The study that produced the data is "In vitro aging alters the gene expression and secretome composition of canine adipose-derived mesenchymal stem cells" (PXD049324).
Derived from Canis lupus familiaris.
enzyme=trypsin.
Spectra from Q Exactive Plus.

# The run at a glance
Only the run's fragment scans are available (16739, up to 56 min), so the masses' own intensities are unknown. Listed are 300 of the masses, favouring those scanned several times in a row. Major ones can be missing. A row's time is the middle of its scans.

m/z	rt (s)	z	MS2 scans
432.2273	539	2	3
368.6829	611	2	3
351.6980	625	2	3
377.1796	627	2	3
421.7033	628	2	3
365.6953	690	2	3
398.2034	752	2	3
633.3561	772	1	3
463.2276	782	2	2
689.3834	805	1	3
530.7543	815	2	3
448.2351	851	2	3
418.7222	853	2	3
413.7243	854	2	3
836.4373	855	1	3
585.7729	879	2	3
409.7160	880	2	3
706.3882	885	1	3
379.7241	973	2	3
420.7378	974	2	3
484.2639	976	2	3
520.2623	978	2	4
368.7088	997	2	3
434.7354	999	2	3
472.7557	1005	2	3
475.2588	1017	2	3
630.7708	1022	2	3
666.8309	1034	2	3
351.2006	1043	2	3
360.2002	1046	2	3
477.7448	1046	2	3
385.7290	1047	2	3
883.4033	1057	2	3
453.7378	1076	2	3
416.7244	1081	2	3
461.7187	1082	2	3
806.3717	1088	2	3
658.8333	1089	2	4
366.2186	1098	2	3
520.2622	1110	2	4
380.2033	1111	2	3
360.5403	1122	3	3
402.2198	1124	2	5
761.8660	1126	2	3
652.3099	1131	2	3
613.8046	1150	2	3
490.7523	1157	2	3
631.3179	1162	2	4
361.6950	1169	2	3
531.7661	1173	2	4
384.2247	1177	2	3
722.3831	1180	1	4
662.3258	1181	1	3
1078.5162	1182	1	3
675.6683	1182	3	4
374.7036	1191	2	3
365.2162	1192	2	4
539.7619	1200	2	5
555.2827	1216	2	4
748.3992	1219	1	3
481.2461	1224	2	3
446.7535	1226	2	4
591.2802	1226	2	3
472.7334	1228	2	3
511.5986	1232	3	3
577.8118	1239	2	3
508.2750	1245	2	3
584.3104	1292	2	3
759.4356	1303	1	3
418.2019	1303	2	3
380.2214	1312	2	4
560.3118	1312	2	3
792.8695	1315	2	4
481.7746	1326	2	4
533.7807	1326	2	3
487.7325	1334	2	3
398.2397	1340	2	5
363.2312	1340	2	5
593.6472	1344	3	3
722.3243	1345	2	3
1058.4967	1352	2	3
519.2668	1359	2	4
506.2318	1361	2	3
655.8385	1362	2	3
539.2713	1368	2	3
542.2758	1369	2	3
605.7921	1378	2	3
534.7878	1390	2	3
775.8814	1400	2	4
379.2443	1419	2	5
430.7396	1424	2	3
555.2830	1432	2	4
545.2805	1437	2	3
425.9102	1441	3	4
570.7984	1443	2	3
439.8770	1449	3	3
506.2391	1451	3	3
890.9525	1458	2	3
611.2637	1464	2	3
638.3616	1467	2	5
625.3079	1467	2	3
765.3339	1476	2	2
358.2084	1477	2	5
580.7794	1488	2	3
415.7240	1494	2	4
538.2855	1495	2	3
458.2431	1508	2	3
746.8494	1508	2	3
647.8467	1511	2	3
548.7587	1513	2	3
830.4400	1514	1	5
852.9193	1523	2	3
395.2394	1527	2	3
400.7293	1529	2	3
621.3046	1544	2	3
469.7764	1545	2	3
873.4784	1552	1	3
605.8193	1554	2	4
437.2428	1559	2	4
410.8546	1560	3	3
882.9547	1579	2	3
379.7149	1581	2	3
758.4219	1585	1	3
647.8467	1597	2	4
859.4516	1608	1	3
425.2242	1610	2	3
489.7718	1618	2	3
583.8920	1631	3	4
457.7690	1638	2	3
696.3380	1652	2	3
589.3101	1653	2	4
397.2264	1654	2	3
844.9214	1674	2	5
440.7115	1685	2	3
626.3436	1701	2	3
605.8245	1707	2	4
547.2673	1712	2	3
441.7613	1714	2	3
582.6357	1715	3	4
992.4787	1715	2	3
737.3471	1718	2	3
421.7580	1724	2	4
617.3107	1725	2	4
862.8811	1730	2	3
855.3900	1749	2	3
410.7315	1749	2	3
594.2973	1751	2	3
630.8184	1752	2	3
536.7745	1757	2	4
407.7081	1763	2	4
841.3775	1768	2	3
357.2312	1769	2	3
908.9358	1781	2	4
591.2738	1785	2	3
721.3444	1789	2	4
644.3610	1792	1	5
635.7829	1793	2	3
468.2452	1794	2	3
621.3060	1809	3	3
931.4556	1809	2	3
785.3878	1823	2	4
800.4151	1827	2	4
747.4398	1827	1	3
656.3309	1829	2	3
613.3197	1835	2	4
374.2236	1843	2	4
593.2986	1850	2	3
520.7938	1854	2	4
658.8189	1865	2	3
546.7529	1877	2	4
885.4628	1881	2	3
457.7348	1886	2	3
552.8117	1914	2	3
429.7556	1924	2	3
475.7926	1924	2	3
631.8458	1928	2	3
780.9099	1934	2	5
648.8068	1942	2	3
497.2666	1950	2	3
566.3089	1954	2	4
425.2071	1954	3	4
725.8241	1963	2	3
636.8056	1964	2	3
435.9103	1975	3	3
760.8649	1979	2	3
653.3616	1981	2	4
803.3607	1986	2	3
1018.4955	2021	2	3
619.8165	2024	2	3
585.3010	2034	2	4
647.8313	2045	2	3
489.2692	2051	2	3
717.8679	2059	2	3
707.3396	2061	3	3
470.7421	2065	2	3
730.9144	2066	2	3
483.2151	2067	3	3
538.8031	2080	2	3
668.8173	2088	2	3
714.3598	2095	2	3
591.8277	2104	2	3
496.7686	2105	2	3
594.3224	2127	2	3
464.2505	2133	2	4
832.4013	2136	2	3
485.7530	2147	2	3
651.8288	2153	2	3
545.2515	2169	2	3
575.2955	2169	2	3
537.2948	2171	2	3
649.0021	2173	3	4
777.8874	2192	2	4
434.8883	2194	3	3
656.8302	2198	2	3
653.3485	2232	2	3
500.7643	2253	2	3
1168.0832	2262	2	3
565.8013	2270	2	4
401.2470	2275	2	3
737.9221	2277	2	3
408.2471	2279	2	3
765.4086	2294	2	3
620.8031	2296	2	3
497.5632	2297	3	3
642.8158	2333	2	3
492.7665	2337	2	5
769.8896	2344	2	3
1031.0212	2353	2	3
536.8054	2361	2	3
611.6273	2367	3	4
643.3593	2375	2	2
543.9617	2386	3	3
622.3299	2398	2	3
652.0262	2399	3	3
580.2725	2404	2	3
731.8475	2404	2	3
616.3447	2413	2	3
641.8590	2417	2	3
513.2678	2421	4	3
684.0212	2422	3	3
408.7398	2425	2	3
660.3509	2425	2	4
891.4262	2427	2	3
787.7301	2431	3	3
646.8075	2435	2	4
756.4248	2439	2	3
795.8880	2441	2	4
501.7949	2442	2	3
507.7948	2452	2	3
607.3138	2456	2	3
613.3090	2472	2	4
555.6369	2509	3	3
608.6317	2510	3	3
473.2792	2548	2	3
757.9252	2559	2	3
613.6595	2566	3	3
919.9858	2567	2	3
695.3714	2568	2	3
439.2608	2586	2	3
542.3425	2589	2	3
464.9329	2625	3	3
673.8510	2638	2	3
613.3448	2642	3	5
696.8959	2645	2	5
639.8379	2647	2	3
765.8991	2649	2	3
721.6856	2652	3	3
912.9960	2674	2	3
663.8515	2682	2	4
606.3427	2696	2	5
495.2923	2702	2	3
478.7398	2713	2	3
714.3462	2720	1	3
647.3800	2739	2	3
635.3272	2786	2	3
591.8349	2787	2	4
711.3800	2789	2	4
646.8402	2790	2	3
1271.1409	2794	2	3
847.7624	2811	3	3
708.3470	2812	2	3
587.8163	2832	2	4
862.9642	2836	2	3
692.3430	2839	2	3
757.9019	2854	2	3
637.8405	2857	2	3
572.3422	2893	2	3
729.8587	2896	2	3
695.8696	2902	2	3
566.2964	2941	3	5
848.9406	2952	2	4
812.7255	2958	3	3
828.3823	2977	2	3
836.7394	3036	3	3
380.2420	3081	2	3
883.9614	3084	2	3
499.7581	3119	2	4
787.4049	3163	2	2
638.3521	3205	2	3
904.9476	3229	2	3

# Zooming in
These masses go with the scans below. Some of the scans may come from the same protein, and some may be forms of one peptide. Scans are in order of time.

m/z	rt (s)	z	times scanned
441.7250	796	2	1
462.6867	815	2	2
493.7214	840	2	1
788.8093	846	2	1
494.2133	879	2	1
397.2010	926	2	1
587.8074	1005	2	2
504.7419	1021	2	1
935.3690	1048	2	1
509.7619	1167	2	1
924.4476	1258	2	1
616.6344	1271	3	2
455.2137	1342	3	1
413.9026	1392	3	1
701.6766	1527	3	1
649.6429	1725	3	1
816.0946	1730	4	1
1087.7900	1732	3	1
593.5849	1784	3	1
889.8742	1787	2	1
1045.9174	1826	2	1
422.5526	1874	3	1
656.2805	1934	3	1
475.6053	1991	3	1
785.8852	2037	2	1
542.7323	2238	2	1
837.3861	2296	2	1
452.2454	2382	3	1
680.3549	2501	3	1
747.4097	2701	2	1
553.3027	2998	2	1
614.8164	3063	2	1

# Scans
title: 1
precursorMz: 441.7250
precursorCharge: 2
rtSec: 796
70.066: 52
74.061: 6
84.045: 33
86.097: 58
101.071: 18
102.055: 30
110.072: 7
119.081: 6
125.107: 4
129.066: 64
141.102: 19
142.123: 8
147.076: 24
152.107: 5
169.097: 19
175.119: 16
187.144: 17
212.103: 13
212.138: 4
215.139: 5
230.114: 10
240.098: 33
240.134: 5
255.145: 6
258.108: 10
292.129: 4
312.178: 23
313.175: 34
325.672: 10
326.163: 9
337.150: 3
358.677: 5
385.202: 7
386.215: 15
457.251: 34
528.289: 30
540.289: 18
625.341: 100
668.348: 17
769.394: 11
Peptide: EQPAAGGPR, 99%
Source protein: Fibulin-2 (FBLN2, A0A8I3PEZ3)
Peak assignments: imm(P) 70.066, imm(E-H2O) 84.045, imm(Q) 101.071, a1+ 102.055, int(AG) 129.066, int(PA-CO) 141.102, int(PA) 169.097, y1+ 175.119, int(GGP) 212.103, a2+ 230.114, b2-H2O+ 240.098, int(PAA) 240.134, y2-NH3+ 255.145, b2+ 258.108, y7++ 313.175, b3-H2O+ 337.150, y4+ 386.215, y5+ 457.251, y6+ 528.289, y7+ 625.341

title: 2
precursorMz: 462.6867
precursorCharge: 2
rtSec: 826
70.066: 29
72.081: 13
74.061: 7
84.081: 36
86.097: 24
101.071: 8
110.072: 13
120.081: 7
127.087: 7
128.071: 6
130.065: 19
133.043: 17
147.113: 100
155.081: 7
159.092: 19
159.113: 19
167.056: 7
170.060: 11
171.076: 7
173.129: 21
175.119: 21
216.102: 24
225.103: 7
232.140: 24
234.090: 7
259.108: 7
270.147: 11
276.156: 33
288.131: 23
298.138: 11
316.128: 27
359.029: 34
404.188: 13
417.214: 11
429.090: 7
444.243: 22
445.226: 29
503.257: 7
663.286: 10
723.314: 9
Peptide: C[+57.0215]TC[+57.0215]SSPGR, 98%
Source protein: Zinc finger protein 821 (ZNF821, A0A8I3N2L8)
Peak assignments: imm(P) 70.066, imm(T) 74.061, a1+ 133.043, y1+ 175.119, y2+ 232.140, a2+ 234.090, y5+ 503.257, y6+ 663.286

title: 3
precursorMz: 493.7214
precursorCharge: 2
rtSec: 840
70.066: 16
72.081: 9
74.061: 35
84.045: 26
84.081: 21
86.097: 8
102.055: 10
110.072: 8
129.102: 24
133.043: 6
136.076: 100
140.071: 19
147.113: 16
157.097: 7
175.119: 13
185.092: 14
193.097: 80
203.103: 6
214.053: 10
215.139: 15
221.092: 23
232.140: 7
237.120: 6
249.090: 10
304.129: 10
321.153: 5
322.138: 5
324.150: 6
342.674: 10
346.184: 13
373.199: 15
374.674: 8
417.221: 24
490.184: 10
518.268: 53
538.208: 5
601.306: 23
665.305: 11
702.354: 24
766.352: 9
Peptide: GYTM[+15.9949]TANGR, 99%
Source protein: Fibulin-2 (FBLN2, A0A8I3PEZ3)
Peak assignments: imm(T) 74.061, imm(Y) 136.076, y1+ 175.119, a2+ 193.097, b2+ 221.092, y2+ 232.140, int(TM[+15.9949]) 249.090, b3-H2O+ 304.129, b3+ 322.138, y6-H2O++ 324.150, y3+ 346.184, y7-H2O++ 374.674, y4+ 417.221, y5+ 518.268, y6-CH4SO+ 601.306, y6+ 665.305, y7-CH4SO+ 702.354, y7+ 766.352

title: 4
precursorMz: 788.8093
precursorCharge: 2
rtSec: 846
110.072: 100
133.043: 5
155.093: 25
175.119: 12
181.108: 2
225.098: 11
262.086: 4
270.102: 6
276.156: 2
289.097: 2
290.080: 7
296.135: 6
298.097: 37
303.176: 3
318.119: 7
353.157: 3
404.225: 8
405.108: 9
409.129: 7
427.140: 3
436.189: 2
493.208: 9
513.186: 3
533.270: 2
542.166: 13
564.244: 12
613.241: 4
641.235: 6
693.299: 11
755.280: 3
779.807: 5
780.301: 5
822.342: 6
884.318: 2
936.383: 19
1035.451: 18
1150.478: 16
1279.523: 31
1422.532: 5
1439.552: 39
Peptide: HC[+57.0215]EDVNEC[+57.0215]ETQR, 99%
Source protein: Fibulin-2 (FBLN2, A0A8I3PEZ3)
Peak assignments: imm(H) 110.072, imm(C(cam)) 133.043, y1+ 175.119, int(C[+57.0215]E-CO) 262.086, a2+ 270.102, int(C[+57.0215]E) 290.080, b2+ 298.097, y2+ 303.176, y3+ 404.225, int(C[+57.0215]ED) 405.108, b3-H2O+ 409.129, b3+ 427.140, y4+ 533.270, b4+ 542.166, a5+ 613.241, b5+ 641.235, y5+ 693.299, b6+ 755.280, precursor-H2O++ 779.807, precursor-NH3++ 780.301, y6+ 822.342, b7+ 884.318, y7+ 936.383, y8+ 1035.451, y9+ 1150.478, y10+ 1279.523, y11-NH3+ 1422.532, y11+ 1439.552

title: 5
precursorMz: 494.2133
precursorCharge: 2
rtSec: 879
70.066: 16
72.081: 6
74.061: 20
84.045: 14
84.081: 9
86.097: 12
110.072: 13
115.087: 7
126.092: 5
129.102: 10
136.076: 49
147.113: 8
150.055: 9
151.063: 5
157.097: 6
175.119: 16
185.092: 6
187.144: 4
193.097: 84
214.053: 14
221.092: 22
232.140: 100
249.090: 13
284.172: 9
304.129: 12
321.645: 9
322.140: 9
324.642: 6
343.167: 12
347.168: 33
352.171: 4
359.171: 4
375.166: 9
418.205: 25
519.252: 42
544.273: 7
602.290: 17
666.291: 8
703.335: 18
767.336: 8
Compared with scan 3, this peptide measures about 0.98 Da heavier. Shared peaks include scan 3's b2+, b3+, y1+ and y2+. Shifted by that mass: scan 3's y3+ to 347.168, y4+ to 418.205, y5+ to 519.252, y6+ to 666.291, y7+ to 767.336.
Peptide: GYTM[+15.9949]TAN[+0.9840]GR, 99%
Source protein: Fibulin-2 (FBLN2, A0A8I3PEZ3)
Peak assignments: imm(T) 74.061, imm(Y) 136.076, y1+ 175.119, a2+ 193.097, b2+ 221.092, y2+ 232.140, int(TM[+15.9949]) 249.090, b3-H2O+ 304.129, b3+ 322.140, y6-H2O++ 324.642, y3+ 347.168, y7-H2O++ 375.166, y4+ 418.205, y5+ 519.252, y6-CH4SO+ 602.290, y6+ 666.291, y7-CH4SO+ 703.335, y7+ 767.336

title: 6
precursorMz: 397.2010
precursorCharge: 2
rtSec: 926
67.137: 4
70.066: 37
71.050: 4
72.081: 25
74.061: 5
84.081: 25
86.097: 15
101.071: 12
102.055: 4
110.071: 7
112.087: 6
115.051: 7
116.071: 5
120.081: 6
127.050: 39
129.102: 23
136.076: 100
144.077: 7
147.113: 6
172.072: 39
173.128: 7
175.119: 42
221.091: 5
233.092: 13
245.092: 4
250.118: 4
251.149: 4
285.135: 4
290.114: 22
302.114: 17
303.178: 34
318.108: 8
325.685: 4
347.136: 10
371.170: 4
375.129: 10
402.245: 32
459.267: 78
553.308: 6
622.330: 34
Peptide: GNYGVQR, 99%
Source protein: Insulin-like growth factor-binding protein 7 (IGFBP7, A0A8I3P1V2)
Peak assignments: imm(V) 72.081, imm(Q) 101.071, imm(R-NH3) 112.087, imm(Y) 136.076, a2+ 144.077, b2+ 172.072, y1+ 175.119, int(YG) 221.091, y2+ 303.178, b3-NH3+ 318.108, b4-NH3+ 375.129, y3+ 402.245, y4+ 459.267, y5+ 622.330

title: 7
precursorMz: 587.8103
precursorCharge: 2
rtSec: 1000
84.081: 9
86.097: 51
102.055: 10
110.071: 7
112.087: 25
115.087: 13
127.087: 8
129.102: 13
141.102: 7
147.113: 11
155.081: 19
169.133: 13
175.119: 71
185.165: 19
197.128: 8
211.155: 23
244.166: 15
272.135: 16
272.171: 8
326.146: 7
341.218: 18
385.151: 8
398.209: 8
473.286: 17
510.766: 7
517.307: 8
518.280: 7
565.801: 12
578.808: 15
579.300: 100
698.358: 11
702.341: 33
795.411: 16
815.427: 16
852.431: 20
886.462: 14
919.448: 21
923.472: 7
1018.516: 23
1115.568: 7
Peptide: RVSETELANR, 99%
Source protein: Fibulin-2 (FBLN2, A0A8I3PEZ3)
Peak assignments: imm(L/I) 86.097, imm(E) 102.055, imm(R-NH3) 112.087, y1+ 175.119, y2-NH3+ 272.135, y4+ 473.286, precursor-H2O++ 578.808, precursor-NH3++ 579.300, b6+ 702.341, b7+ 815.427, b8+ 886.462, y8+ 919.448, y9+ 1018.516

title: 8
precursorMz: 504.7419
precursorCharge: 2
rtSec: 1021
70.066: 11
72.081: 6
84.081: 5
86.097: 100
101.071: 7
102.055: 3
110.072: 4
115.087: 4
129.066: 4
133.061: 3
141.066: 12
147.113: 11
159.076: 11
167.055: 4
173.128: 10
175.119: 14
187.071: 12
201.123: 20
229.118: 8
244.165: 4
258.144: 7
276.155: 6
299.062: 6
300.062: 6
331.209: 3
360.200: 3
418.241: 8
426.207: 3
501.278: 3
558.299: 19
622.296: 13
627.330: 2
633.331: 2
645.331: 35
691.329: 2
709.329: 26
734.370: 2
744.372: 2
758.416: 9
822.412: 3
Peptide: ADLSGM[+15.9949]SGVR, 99%
Source protein: Serpin domain-containing protein (A0A8C0T2X2)
Peak assignments: imm(V) 72.081, imm(L/I) 86.097, a2+ 159.076, int(LS-CO) 173.128, y1+ 175.119, b2+ 187.071, int(LS) 201.123, int(DL) 229.118, int(LSG) 258.144, y3+ 331.209, y4+ 418.241, y5-CH4SO+ 501.278, y6-CH4SO+ 558.299, y6+ 622.296, y7-CH4SO+ 645.331, y7+ 709.329, y8-CH4SO+ 758.416, y8+ 822.412

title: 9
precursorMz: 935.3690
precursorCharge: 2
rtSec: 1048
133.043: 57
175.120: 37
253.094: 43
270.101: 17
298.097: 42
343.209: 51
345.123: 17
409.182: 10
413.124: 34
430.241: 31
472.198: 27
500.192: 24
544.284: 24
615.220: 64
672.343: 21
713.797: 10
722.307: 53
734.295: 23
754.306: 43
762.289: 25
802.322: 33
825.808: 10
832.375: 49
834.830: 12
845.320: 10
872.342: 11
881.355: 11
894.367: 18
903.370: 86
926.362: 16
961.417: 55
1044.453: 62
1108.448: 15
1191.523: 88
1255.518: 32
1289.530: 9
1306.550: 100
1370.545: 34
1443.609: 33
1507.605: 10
Peptide: TTC[+57.0215]HDFM[+15.9949]EC[+57.0215]QNSPAR, 99%
Source protein: Fibulin-2 (FBLN2, A0A8I3PEZ3)
Peak assignments: imm(C(cam)) 133.043, y1+ 175.120, int(HD) 253.094, int(C[+57.0215]H-CO) 270.101, int(C[+57.0215]H) 298.097, y3+ 343.209, b3-H2O+ 345.123, int(C[+57.0215]HD) 413.124, y4+ 430.241, a4+ 472.198, b4+ 500.192, y5+ 544.284, b5+ 615.220, y6+ 672.343, y12-CH4SO++ 722.307, a6+ 734.295, y12++ 754.306, b6+ 762.289, y13-NH3++ 825.808, y7+ 832.375, b7-CH4SO+ 845.320, precursor-CH4SO++ 903.370, precursor-H2O++ 926.362, y8+ 961.417, y9-CH4SO+ 1044.453, y9+ 1108.448, y10-CH4SO+ 1191.523, y10+ 1255.518, y11-CH4SO+ 1306.550, y11+ 1370.545, y12-CH4SO+ 1443.609, y12+ 1507.605

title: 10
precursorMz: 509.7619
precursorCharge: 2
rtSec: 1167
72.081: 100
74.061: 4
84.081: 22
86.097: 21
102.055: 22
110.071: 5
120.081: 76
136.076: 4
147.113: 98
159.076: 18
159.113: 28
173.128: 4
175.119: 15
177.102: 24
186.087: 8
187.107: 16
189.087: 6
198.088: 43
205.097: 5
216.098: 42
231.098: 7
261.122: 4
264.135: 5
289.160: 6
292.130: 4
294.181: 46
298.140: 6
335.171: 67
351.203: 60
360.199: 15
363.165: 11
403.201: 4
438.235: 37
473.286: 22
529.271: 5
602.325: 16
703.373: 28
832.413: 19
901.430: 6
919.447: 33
Against scan 7, the neutral mass is about 156.10 Da lighter. Recurring here: scan 7's y1+, y4+ and y8+.
Peptide: VSETELANR, 99%
Source protein: Fibulin-2 (FBLN2, A0A8I3PEZ3)
Peak assignments: imm(V) 72.081, imm(T) 74.061, imm(L/I) 86.097, imm(E) 102.055, a2+ 159.113, y1+ 175.119, b2+ 187.107, y2+ 289.160, b3-H2O+ 298.140, y3+ 360.199, y4+ 473.286, y5+ 602.325, y6+ 703.373, y7+ 832.413, y8-H2O+ 901.430, y8+ 919.447

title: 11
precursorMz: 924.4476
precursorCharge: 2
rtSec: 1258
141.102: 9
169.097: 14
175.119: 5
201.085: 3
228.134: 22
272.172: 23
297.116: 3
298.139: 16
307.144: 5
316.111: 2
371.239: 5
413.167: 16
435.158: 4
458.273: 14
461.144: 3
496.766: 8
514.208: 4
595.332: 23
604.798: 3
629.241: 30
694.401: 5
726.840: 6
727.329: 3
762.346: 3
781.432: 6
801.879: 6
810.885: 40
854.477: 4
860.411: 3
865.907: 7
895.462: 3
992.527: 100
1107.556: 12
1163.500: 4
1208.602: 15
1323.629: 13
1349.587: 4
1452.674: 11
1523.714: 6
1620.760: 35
Peptide: VQPAEDTDPNSVHSVPR, 99%
Source protein: Fibulin-2 (FBLN2, A0A8I3PEZ3)
Peak assignments: int(PA-CO) 141.102, int(PA) 169.097, y1+ 175.119, int(AE) 201.085, b2+ 228.134, y2+ 272.172, int(PAE) 298.139, y3+ 371.239, int(PAED) 413.167, y4+ 458.273, y9++ 496.766, y5+ 595.332, y11++ 604.798, int(PAEDTD) 629.241, y6+ 694.401, y13++ 726.840, y7+ 781.432, y15-H2O++ 801.879, y15++ 810.885, y16-H2O++ 865.907, y9+ 992.527, y10+ 1107.556, y11+ 1208.602, y12+ 1323.629, y13+ 1452.674, y14+ 1523.714, y15+ 1620.760

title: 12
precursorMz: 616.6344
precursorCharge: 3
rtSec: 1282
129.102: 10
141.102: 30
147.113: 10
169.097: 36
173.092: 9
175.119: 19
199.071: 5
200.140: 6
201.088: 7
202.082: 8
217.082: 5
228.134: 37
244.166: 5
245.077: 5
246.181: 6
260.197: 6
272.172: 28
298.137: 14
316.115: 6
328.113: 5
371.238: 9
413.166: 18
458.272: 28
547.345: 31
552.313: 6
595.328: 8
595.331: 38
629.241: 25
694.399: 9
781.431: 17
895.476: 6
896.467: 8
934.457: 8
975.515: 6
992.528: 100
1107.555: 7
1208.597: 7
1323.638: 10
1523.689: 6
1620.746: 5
The same neutral mass as scan 11, at another charge and at about the same time. Recurring here: that scan's y4+, y5+, y6+, y7+, y9+, y10+, y11+ and y12+.
Peptide: VQPAEDTDPNSVHSVPR, 99%
Source protein: Fibulin-2 (FBLN2, A0A8I3PEZ3)
Peak assignments: int(PA-CO) 141.102, int(PA) 169.097, int(AE-CO) 173.092, y1+ 175.119, int(DT-H2O) 199.071, a2+ 200.140, int(AE) 201.088, int(NS) 202.082, int(DT) 217.082, b2+ 228.134, int(ED) 245.077, y2+ 272.172, int(PAE) 298.137, int(AED) 316.115, y3+ 371.238, int(PAED) 413.166, y4+ 458.272, y5+ 595.331, int(PAEDTD) 629.241, y6+ 694.399, y7+ 781.431, y8+ 895.476, y9+ 992.528, y10+ 1107.555, y11+ 1208.597, y12+ 1323.638

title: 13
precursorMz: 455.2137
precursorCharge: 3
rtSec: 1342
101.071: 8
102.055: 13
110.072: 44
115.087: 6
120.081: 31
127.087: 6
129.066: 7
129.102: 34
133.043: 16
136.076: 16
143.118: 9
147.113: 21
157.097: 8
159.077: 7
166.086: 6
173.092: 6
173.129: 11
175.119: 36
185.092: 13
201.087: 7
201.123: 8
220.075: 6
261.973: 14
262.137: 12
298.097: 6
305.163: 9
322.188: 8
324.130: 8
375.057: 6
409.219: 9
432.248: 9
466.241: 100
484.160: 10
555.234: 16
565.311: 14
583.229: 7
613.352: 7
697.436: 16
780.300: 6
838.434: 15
Peptide: GEHC[+57.0215]VNTVGSFR via the M+1 peak, 99%
Source protein: Fibulin-2 (FBLN2, A0A8I3PEZ3)
Peak assignments: imm(E) 102.055, imm(H) 110.072, imm(F) 120.081, int(VG-CO) 129.102, imm(C(cam)) 133.043, int(VG) 157.097, a2+ 159.077, int(TV-CO) 173.129, y1+ 175.119, int(TV) 201.123, int(HC[+57.0215]) 298.097, y2-NH3+ 305.163, y2+ 322.188, b3+ 324.130, y3+ 409.219, y4+ 466.241, b4+ 484.160, a5+ 555.234, y5+ 565.311, b5+ 583.229

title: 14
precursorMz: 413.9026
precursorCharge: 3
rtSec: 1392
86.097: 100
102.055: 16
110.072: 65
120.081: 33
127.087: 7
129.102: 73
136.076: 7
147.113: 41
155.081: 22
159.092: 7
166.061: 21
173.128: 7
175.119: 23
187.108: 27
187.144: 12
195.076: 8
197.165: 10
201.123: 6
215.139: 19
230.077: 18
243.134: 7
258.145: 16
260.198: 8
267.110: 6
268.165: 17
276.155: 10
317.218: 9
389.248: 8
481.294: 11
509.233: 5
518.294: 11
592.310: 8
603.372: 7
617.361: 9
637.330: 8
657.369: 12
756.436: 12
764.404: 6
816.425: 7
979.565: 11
Peptide: KIEEHLTLEK, 90%
Source protein: Serpin domain-containing protein (A0A8C0T2X2)
Peak assignments: imm(L/I) 86.097, imm(E) 102.055, imm(H) 110.072, y1-H2O+ 129.102, y1+ 147.113, y2-H2O+ 258.145, y2+ 276.155, int(IEEH) 509.233, y5+ 603.372, b5+ 637.330

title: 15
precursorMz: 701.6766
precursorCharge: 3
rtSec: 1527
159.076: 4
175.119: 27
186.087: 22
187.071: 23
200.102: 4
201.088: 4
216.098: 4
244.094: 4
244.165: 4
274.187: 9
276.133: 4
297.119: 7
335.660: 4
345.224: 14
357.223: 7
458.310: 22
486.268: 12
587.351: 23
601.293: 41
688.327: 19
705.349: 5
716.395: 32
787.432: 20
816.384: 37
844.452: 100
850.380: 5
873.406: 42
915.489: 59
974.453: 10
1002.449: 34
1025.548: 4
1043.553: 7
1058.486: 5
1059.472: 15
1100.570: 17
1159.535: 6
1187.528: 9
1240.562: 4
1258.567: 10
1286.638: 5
Peptide: RVTEDSQGEGQAGAEELAVR via the M+1 peak, 99%
Source protein: Fibulin-2 (FBLN2, A0A8I3PEZ3)
Peak assignments: int(GE-CO) 159.076, y1+ 175.119, int(QG) 186.087, int(GE) 187.071, int(QA) 200.102, int(AE) 201.088, int(SQ) 216.098, int(GEG) 244.094, y2+ 274.187, b6-H2O++ 335.660, y3+ 345.224, b3+ 357.223, y4+ 458.310, b4+ 486.268, y5+ 587.351, b5+ 601.293, b6+ 688.327, y6+ 716.395, y7+ 787.432, b7+ 816.384, y8+ 844.452, b8+ 873.406, y9+ 915.489, a9+ 974.453, b9+ 1002.449, y10+ 1043.553, b10+ 1059.472, y11+ 1100.570, a11+ 1159.535, b11+ 1187.528, b12-H2O+ 1240.562, b12+ 1258.567, y13+ 1286.638

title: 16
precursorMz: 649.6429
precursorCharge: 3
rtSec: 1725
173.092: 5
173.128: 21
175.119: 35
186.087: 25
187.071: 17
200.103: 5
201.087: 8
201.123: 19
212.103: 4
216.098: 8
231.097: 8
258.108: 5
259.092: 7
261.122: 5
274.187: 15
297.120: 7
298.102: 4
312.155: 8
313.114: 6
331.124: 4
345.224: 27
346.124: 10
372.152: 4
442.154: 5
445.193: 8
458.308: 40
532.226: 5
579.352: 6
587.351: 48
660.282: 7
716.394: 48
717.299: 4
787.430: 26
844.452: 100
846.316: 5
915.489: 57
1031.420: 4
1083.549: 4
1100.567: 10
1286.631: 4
Peptide: VTEDSQGEGQAGAEELAVR via the M+1 peak, 99%
Source protein: Fibulin-2 (FBLN2, A0A8I3PEZ3)
Peak assignments: int(AE-CO) 173.092, a2+ 173.128, y1+ 175.119, int(QG) 186.087, int(GE) 187.071, int(QA) 200.103, int(AE) 201.087, b2+ 201.123, int(SQ) 216.098, int(TE) 231.097, int(GAE) 258.108, int(EE) 259.092, y2+ 274.187, b3-H2O+ 312.155, int(DSQ-H2O) 313.114, int(DSQ) 331.124, y3+ 345.224, int(TED) 346.124, int(QGEG) 372.152, b4+ 445.193, y4+ 458.308, b5+ 532.226, y5+ 587.351, b6+ 660.282, y6+ 716.394, b7+ 717.299, y7+ 787.430, y8+ 844.452, y9+ 915.489, b10+ 1031.420, y11-NH3+ 1083.549, y11+ 1100.567, y13+ 1286.631

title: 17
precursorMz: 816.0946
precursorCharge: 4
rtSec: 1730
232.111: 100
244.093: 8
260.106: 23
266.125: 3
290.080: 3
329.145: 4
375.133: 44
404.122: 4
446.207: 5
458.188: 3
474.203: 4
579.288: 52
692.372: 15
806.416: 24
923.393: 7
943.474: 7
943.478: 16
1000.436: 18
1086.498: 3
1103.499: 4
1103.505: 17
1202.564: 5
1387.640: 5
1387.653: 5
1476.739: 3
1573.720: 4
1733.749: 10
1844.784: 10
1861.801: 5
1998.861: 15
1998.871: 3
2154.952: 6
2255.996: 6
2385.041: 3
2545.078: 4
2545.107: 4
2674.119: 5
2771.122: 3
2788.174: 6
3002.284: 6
Peptide: C[+57.0215]VDVNEC[+57.0215]ETGVHQC[+57.0215]GEGQVC[+57.0215]HNLPGSYR, 99%
Source protein: Fibulin-2 (FBLN2, A0A8I3PEZ3)
Peak assignments: a2+ 232.111, int(NE) 244.093, b2+ 260.106, int(HQ) 266.125, int(EC[+57.0215]) 290.080, int(DVN) 329.145, b3+ 375.133, int(NEC[+57.0215]) 404.122, a4+ 446.207, int(DVNE) 458.188, b4+ 474.203, y5+ 579.288, y6+ 692.372, y7+ 806.416, y8+ 943.474, y9+ 1103.505, y10+ 1202.564, y12+ 1387.653, y14+ 1573.720, y15+ 1733.749, y16-NH3+ 1844.784, y16+ 1861.801, y17+ 1998.871, y19+ 2154.952, y20+ 2255.996, y21+ 2385.041, y22+ 2545.078, y23+ 2674.119, y24-NH3+ 2771.122, y24+ 2788.174

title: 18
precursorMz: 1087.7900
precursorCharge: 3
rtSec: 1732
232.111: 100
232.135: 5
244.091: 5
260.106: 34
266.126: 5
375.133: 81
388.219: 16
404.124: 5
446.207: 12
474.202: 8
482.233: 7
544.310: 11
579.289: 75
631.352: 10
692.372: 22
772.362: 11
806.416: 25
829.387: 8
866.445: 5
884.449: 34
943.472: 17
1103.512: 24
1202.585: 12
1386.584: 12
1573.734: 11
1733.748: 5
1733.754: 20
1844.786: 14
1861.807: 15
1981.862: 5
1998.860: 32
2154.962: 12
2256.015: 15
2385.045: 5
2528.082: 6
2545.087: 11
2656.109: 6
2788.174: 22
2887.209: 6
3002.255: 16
The same neutral mass as scan 17, in a different charge state and at about the same time. Recurring here: that scan's y15+, y16+, y17+, y19+, y20+, y21+, y22+ and y24+.
Peptide: C[+57.0215]VDVNEC[+57.0215]ETGVHQC[+57.0215]GEGQVC[+57.0215]HNLPGSYR, 99%
Source protein: Fibulin-2 (FBLN2, A0A8I3PEZ3)
Peak assignments: a2+ 232.111, int(NE) 244.091, b2+ 260.106, int(HQ) 266.126, b3+ 375.133, int(NEC[+57.0215]) 404.124, a4+ 446.207, b4+ 474.202, y4+ 482.233, y5+ 579.289, y6+ 692.372, y7+ 806.416, y8+ 943.472, y9+ 1103.512, y10+ 1202.585, y14+ 1573.734, y15+ 1733.748, y16-NH3+ 1844.786, y16+ 1861.807, y17-NH3+ 1981.862, y17+ 1998.860, y19+ 2154.962, y20+ 2256.015, y21+ 2385.045, y22-NH3+ 2528.082, y22+ 2545.087, y23-H2O+ 2656.109, y24+ 2788.174, y25+ 2887.209, y26+ 3002.255

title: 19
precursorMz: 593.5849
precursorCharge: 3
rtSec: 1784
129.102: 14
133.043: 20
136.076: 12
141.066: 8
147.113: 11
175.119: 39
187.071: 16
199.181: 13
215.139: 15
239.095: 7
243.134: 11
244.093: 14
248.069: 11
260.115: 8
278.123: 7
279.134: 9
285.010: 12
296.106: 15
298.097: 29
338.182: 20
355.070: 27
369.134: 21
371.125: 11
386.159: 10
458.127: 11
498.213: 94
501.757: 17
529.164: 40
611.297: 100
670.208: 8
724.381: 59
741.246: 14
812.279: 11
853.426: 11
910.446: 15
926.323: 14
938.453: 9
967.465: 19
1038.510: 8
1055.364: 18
Peptide: AC[+57.0215]HC[+57.0215]PDAGGELIC[+57.0215]YR, 99%
Source protein: Fibulin-2 (FBLN2, A0A8I3PEZ3)
Peak assignments: imm(C(cam)) 133.043, imm(Y) 136.076, y1+ 175.119, int(DA) 187.071, int(EL-CO) 215.139, int(EL) 243.134, int(DAG) 244.093, int(C[+57.0215]H) 298.097, y2+ 338.182, b3+ 369.134, b6++ 371.125, int(C[+57.0215]HC[+57.0215]) 458.127, y3+ 498.213, b4+ 529.164, y4+ 611.297, y5+ 724.381, b6+ 741.246, b7+ 812.279, y6+ 853.426, y7+ 910.446, b9+ 926.323, y8+ 967.465, y9+ 1038.510, b10+ 1055.364

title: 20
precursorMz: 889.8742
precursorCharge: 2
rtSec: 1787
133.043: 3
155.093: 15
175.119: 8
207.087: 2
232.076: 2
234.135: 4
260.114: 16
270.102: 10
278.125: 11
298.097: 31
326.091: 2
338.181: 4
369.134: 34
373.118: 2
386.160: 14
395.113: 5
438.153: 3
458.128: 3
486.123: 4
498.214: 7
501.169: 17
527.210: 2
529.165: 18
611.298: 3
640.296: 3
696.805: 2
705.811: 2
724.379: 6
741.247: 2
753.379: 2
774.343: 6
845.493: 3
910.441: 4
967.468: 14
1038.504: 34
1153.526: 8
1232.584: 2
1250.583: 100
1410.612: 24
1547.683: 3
Same neutral mass as scan 19, in a different charge state and at about the same time. Shared peaks include that scan's y1+, y2+, y3+, y4+, y5+, y7+, y8+ and y9+.
Peptide: AC[+57.0215]HC[+57.0215]PDAGGELIC[+57.0215]YR, 99%
Source protein: Fibulin-2 (FBLN2, A0A8I3PEZ3)
Peak assignments: imm(C(cam)) 133.043, y1+ 175.119, b2+ 232.076, int(C[+57.0215]H-CO) 270.102, int(C[+57.0215]H) 298.097, y2+ 338.181, b3+ 369.134, int(C[+57.0215]PD) 373.118, int(C[+57.0215]HC[+57.0215]) 458.128, y3+ 498.214, a4+ 501.169, int(PDAGGE) 527.210, b4+ 529.165, y4+ 611.298, y12-H2O++ 696.805, y12++ 705.811, y5+ 724.379, b6+ 741.247, y13++ 774.343, y7+ 910.441, y8+ 967.468, y9+ 1038.504, y10+ 1153.526, y11-H2O+ 1232.584, y11+ 1250.583, y12+ 1410.612, y13+ 1547.683

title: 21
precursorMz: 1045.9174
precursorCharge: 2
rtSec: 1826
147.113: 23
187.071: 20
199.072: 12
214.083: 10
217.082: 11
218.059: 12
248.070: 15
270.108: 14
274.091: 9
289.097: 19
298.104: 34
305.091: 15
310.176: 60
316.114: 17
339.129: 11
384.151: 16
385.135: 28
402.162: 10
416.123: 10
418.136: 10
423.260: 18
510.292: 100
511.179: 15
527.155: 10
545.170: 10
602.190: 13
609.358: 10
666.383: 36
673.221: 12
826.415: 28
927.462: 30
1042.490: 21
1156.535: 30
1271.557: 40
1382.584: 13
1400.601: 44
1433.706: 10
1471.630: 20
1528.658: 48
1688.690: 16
Peptide: EGESC[+57.0215]GAEDNDTC[+57.0215]GVSLYK, 99%
Source protein: Fibulin-2 (FBLN2, A0A8I3PEZ3)
Peak assignments: y1+ 147.113, b2+ 187.071, int(ES-H2O) 199.072, int(ES) 217.082, int(C[+57.0215]G) 218.059, int(SC[+57.0215]) 248.070, int(C[+57.0215]GA) 289.097, b3-H2O+ 298.104, int(SC[+57.0215]G) 305.091, y2+ 310.176, b3+ 316.114, b4-H2O+ 385.135, y3+ 423.260, y4+ 510.292, b5-H2O+ 545.170, b6-H2O+ 602.190, y5+ 609.358, y6+ 666.383, b7-H2O+ 673.221, y7+ 826.415, y8+ 927.462, y9+ 1042.490, y10+ 1156.535, y11+ 1271.557, y12-H2O+ 1382.584, y12+ 1400.601, y13+ 1471.630, y14+ 1528.658, y15+ 1688.690

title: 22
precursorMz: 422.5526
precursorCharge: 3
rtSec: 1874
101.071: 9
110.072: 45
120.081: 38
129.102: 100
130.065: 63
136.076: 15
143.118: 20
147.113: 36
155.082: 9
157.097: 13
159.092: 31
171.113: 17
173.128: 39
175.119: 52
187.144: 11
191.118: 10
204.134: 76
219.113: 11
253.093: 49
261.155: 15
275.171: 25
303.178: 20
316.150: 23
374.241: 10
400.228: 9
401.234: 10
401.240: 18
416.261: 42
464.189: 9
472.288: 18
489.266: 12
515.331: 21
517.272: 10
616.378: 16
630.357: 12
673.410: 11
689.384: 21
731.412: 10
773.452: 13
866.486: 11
Peptide: HDPGGWTVIQR, 95%
Source protein: Angiopoietin like 2 (ANGPTL2, A0A8C0Z259)
Peak assignments: imm(Q) 101.071, imm(H) 110.072, imm(W) 159.092, y1+ 175.119, b2+ 253.093, y2+ 303.178, y3+ 416.261, b5+ 464.189, y4+ 515.331, y5+ 616.378

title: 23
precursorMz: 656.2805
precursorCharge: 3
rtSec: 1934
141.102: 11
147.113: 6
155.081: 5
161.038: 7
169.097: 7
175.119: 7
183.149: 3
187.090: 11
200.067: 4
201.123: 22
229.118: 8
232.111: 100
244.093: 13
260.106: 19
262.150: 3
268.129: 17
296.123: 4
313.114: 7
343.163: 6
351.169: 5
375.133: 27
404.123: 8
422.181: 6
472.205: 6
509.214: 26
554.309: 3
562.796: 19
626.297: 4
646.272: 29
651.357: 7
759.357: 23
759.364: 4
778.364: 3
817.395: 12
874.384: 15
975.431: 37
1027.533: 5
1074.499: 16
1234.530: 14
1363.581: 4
Peptide: C[+57.0215]VDINEC[+57.0215]VTDLHSC[+57.0215]SR via the M+2 peak, 98%
Source protein: Fibulin-2 (FBLN2, A0A8I3PEZ3)
Peak assignments: y1+ 175.119, int(VT) 201.123, int(DI) 229.118, a2+ 232.111, int(NE) 244.093, b2+ 260.106, y2+ 262.150, int(DIN) 343.163, b3+ 375.133, int(NEC[+57.0215]) 404.123, y3+ 422.181, int(DINE) 472.205, y4+ 509.214, y5+ 646.272, y6+ 759.357, y7+ 874.384, y8+ 975.431, y9+ 1074.499, y10+ 1234.530, y11+ 1363.581

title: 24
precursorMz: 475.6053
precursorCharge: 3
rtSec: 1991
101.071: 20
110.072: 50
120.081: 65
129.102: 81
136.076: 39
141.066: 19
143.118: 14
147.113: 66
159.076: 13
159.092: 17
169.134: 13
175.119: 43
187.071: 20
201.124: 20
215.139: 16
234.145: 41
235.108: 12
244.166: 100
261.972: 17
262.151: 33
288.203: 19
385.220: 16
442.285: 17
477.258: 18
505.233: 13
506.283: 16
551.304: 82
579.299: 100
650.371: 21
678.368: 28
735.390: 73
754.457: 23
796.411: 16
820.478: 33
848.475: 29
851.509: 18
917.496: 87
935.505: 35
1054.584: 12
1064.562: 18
Peptide: KLTFSNFGNLRK, 65%
Source protein: PPFIA binding protein 1 (PPFIBP1, A0A8C0Z1S3), if the peptide is right
Peak assignments: imm(F) 120.081, y1-H2O+ 129.102, y1+ 147.113, y7+ 848.475, y8-H2O+ 917.496, y8+ 935.505, y9-H2O+ 1064.562

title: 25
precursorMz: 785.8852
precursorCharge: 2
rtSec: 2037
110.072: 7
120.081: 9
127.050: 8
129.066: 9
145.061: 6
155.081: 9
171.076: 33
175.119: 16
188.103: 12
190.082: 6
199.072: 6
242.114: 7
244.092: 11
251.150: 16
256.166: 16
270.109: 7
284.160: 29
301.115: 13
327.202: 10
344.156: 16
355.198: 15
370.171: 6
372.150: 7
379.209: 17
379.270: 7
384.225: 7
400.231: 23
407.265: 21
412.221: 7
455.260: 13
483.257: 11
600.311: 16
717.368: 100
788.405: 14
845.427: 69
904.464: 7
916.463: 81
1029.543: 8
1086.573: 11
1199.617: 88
Peptide: AGSGAEVGQPERAGER, 50%
Peak assignments: b2+ 129.066, y1+ 175.119, a3+ 188.103, b5+ 344.156, y6+ 717.368

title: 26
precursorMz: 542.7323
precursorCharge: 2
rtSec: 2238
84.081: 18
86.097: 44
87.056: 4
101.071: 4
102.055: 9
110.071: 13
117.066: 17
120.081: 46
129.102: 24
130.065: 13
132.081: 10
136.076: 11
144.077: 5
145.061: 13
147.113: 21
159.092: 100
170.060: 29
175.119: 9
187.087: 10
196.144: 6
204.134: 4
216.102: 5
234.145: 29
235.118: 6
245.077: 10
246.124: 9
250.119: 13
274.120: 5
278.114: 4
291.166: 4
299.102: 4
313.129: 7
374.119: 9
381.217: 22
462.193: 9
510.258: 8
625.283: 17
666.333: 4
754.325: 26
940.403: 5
Peptide: GSWEDEFSK, 99%
Source protein: Serpin domain-containing protein (A0A8C0T2X2)
Peak assignments: imm(K-NH3) 84.081, imm(E) 102.055, a2+ 117.066, imm(F) 120.081, y1-H2O+ 129.102, b2+ 145.061, y1+ 147.113, imm(W) 159.092, y2+ 234.145, int(ED) 245.077, int(SW-CO) 246.124, int(SW) 274.120, b3-H2O+ 313.129, int(EDE) 374.119, y3+ 381.217, y7-NH3++ 462.193, y4+ 510.258, y5+ 625.283, y6+ 754.325, y7+ 940.403

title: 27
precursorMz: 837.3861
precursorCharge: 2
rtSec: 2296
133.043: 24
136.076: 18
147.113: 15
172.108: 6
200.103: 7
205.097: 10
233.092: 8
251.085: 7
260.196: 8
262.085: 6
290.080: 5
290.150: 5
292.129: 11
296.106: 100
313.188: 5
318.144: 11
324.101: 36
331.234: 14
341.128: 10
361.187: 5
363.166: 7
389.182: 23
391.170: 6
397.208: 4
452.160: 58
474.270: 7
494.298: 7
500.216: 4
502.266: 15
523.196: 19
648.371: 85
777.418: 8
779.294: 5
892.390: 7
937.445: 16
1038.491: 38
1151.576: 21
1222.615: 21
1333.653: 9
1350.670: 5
Peptide: C[+57.0215]YQALTC[+57.0215]EPGYALK, 99%
Source protein: Fibulin-2 (FBLN2, A0A8I3PEZ3)
Peak assignments: a1+ 133.043, imm(Y) 136.076, y1+ 147.113, int(QA-CO) 172.108, int(QA) 200.103, y2+ 260.196, int(TC[+57.0215]) 262.085, int(C[+57.0215]E) 290.080, int(YQ) 292.129, a2+ 296.106, int(QAL) 313.188, int(PGY) 318.144, b2+ 324.101, y3+ 331.234, int(YQA) 363.166, int(PGYA) 389.182, b3+ 452.160, y4+ 494.298, int(PGYAL) 502.266, b4+ 523.196, y6+ 648.371, y7+ 777.418, y8+ 937.445, y9+ 1038.491, y10+ 1151.576, y11+ 1222.615, y12-NH3+ 1333.653, y12+ 1350.670

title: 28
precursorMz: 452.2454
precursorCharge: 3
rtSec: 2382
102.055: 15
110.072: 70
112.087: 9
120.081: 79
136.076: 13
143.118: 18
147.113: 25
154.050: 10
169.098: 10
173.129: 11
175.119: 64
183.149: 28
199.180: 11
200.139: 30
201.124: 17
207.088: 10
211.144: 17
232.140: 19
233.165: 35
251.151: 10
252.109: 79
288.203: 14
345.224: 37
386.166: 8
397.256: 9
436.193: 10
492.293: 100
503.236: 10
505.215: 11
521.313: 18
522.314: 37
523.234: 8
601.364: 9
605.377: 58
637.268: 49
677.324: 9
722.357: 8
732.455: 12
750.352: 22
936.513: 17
Peptide: HNPSSNILFLGR, 99%
Source protein: Serpin domain-containing protein (A0A8C0T2X2)
Peak assignments: imm(H) 110.072, imm(R-NH3) 112.087, imm(F) 120.081, y1+ 175.119, y2+ 232.140, b2+ 252.109, y3+ 345.224, int(NPSS) 386.166, b4+ 436.193, y4+ 492.293, b5-H2O+ 505.215, y5+ 605.377, b6+ 637.268, a7+ 722.357, b7+ 750.352

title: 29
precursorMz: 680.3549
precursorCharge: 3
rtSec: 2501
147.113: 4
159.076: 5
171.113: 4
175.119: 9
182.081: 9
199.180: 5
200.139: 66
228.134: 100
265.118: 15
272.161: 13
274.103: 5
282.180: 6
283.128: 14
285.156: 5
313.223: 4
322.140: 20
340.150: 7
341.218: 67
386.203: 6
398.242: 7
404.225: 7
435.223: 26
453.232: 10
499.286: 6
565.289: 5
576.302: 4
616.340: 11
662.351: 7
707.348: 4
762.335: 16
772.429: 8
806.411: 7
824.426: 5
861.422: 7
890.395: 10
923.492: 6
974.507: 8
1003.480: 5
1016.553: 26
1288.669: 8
Peptide: NPAVQAGSVVLLQGGEDTQR, 90%
Source protein: Xaa-Pro dipeptidase (PEPD, A0A8C0Q4K9)
Peak assignments: y1+ 175.119, y3+ 404.225, b8-H2O+ 707.348, y7+ 762.335, b9-H2O+ 806.411, b9+ 824.426, y8+ 890.395, b10+ 923.492, y9+ 1003.480

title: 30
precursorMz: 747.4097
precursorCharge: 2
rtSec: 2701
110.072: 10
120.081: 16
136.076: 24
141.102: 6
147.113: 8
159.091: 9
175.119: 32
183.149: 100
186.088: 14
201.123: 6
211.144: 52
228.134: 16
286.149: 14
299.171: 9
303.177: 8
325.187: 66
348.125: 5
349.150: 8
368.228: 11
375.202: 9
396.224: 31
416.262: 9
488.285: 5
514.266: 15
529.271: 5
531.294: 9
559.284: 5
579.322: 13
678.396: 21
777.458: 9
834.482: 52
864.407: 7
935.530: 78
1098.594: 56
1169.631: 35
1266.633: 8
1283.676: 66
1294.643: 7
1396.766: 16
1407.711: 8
Peptide: PLNAYTGVVYLQR, 99%
Source protein: Fibulin-2 (FBLN2, A0A8I3PEZ3)
Peak assignments: imm(Y) 136.076, y1+ 175.119, a2+ 183.149, int(NA) 186.088, b2+ 211.144, int(LN) 228.134, y2-NH3+ 286.149, int(LNA) 299.171, y2+ 303.177, b3+ 325.187, int(NAY) 349.150, a4+ 368.228, b4+ 396.224, y3+ 416.262, a5+ 531.294, b5+ 559.284, y4+ 579.322, y5+ 678.396, y6+ 777.458, y7+ 834.482, y8+ 935.530, y9+ 1098.594, y10+ 1169.631, y11+ 1283.676, y12+ 1396.766

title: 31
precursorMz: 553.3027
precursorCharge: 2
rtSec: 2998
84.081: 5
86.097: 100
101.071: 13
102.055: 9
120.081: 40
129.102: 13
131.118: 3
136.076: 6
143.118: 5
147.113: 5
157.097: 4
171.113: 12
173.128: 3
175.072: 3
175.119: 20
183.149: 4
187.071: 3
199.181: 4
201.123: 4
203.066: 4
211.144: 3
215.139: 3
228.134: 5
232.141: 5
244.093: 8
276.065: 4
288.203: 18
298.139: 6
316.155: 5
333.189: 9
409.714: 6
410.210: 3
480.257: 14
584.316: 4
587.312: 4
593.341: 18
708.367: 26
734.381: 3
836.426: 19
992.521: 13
Peptide: LGVQDLFTGR, 99%
Source protein: Serpin domain-containing protein (A0A8C0T2X2)
Peak assignments: imm(L/I) 86.097, imm(Q) 101.071, imm(F) 120.081, int(GV-CO) 129.102, a2+ 143.118, int(GV) 157.097, b2+ 171.113, y1+ 175.119, int(VQ) 228.134, y2+ 232.141, int(QD) 244.093, y3+ 333.189, y7-H2O++ 409.714, y4+ 480.257, y5+ 593.341, y6+ 708.367, y7+ 836.426, y9+ 992.521

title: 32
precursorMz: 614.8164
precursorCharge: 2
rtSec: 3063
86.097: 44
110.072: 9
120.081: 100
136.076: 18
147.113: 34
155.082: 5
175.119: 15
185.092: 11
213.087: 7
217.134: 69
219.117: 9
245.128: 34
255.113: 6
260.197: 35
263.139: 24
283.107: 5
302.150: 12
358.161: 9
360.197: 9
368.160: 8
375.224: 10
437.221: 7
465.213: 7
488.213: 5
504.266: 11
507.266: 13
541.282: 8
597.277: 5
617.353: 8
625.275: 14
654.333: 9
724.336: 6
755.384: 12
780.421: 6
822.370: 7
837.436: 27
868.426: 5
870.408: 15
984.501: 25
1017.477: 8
Peptide: FPFGYIEDLK, 99%
Source protein: Serpin domain-containing protein (A0A8C0T2X2)
Peak assignments: imm(L/I) 86.097, imm(F) 120.081, imm(Y) 136.076, y1+ 147.113, a2+ 217.134, b2+ 245.128, y2+ 260.197, int(PFG) 302.150, int(IED) 358.161, int(FGY) 368.160, y3+ 375.224, int(PFGY) 465.213, y4+ 504.266, y9++ 541.282, y5+ 617.353, y6+ 780.421, y7+ 837.436, y8+ 984.501

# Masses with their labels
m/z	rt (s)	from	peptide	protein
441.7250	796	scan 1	EQPAAGGPR	FBLN2
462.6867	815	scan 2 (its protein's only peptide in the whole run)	C[+57.0215]TC[+57.0215]SSPGR	ZNF821 (rests on one peptide)
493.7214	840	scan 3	GYTM[+15.9949]TANGR	FBLN2
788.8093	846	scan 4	HC[+57.0215]EDVNEC[+57.0215]ETQR	FBLN2
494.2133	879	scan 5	GYTM[+15.9949]TAN[+0.9840]GR	FBLN2
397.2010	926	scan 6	GNYGVQR	IGFBP7
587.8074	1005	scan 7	RVSETELANR	FBLN2
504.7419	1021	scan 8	ADLSGM[+15.9949]SGVR	Serpin domain-containing protein (A0A8C0T2X2)
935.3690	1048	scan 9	TTC[+57.0215]HDFM[+15.9949]EC[+57.0215]QNSPAR	FBLN2
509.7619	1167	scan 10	VSETELANR	FBLN2
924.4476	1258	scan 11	VQPAEDTDPNSVHSVPR	FBLN2
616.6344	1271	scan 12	VQPAEDTDPNSVHSVPR	FBLN2
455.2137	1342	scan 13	GEHC[+57.0215]VNTVGSFR via the M+1 peak	FBLN2
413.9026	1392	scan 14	KIEEHLTLEK	Serpin domain-containing protein (A0A8C0T2X2)
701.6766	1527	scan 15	RVTEDSQGEGQAGAEELAVR via the M+1 peak	FBLN2
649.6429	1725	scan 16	VTEDSQGEGQAGAEELAVR via the M+1 peak	FBLN2
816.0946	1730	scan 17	C[+57.0215]VDVNEC[+57.0215]ETGVHQC[+57.0215]GEGQVC[+57.0215]HNLPGSYR	FBLN2
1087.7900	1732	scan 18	C[+57.0215]VDVNEC[+57.0215]ETGVHQC[+57.0215]GEGQVC[+57.0215]HNLPGSYR	FBLN2
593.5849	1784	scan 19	AC[+57.0215]HC[+57.0215]PDAGGELIC[+57.0215]YR	FBLN2
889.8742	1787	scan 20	AC[+57.0215]HC[+57.0215]PDAGGELIC[+57.0215]YR	FBLN2
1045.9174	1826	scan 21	EGESC[+57.0215]GAEDNDTC[+57.0215]GVSLYK	FBLN2
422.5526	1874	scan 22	HDPGGWTVIQR	ANGPTL2
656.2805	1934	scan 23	C[+57.0215]VDINEC[+57.0215]VTDLHSC[+57.0215]SR via the M+2 peak	FBLN2
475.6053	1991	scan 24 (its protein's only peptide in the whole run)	KLTFSNFGNLRK (uncertain)	PPFIBP1, if the peptide is right (rests on one peptide)
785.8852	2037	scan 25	AGSGAEVGQPERAGER (only a guess)	-
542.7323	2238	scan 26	GSWEDEFSK	Serpin domain-containing protein (A0A8C0T2X2)
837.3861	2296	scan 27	C[+57.0215]YQALTC[+57.0215]EPGYALK	FBLN2
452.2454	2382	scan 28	HNPSSNILFLGR	Serpin domain-containing protein (A0A8C0T2X2)
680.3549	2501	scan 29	NPAVQAGSVVLLQGGEDTQR	PEPD
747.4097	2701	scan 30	PLNAYTGVVYLQR	FBLN2
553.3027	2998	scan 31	LGVQDLFTGR	Serpin domain-containing protein (A0A8C0T2X2)
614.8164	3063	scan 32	FPFGYIEDLK	Serpin domain-containing protein (A0A8C0T2X2)

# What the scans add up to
- Scans 1, 3, 4, 5, 7, 9, 10, 11, 12, 13, 15, 16, 17, 18, 19, 20, 21, 23, 27 and 30: 16 peptides of Fibulin-2 (FBLN2, A0A8I3PEZ3). These scans cover residues 212-226, 330-358, 465-481, 548-566, 626-635, 814-855, 953-980, 1037-1048, 1110-1118, 1168-1182 and 1231-1243 of its 1281 residues.
- Scans 8, 14, 26, 28, 31 and 32: 6 peptides of Serpin domain-containing protein (A0A8C0T2X2). These scans cover residues 233-241, 268-277, 309-318, 355-374 and 427-438 of its 513 residues.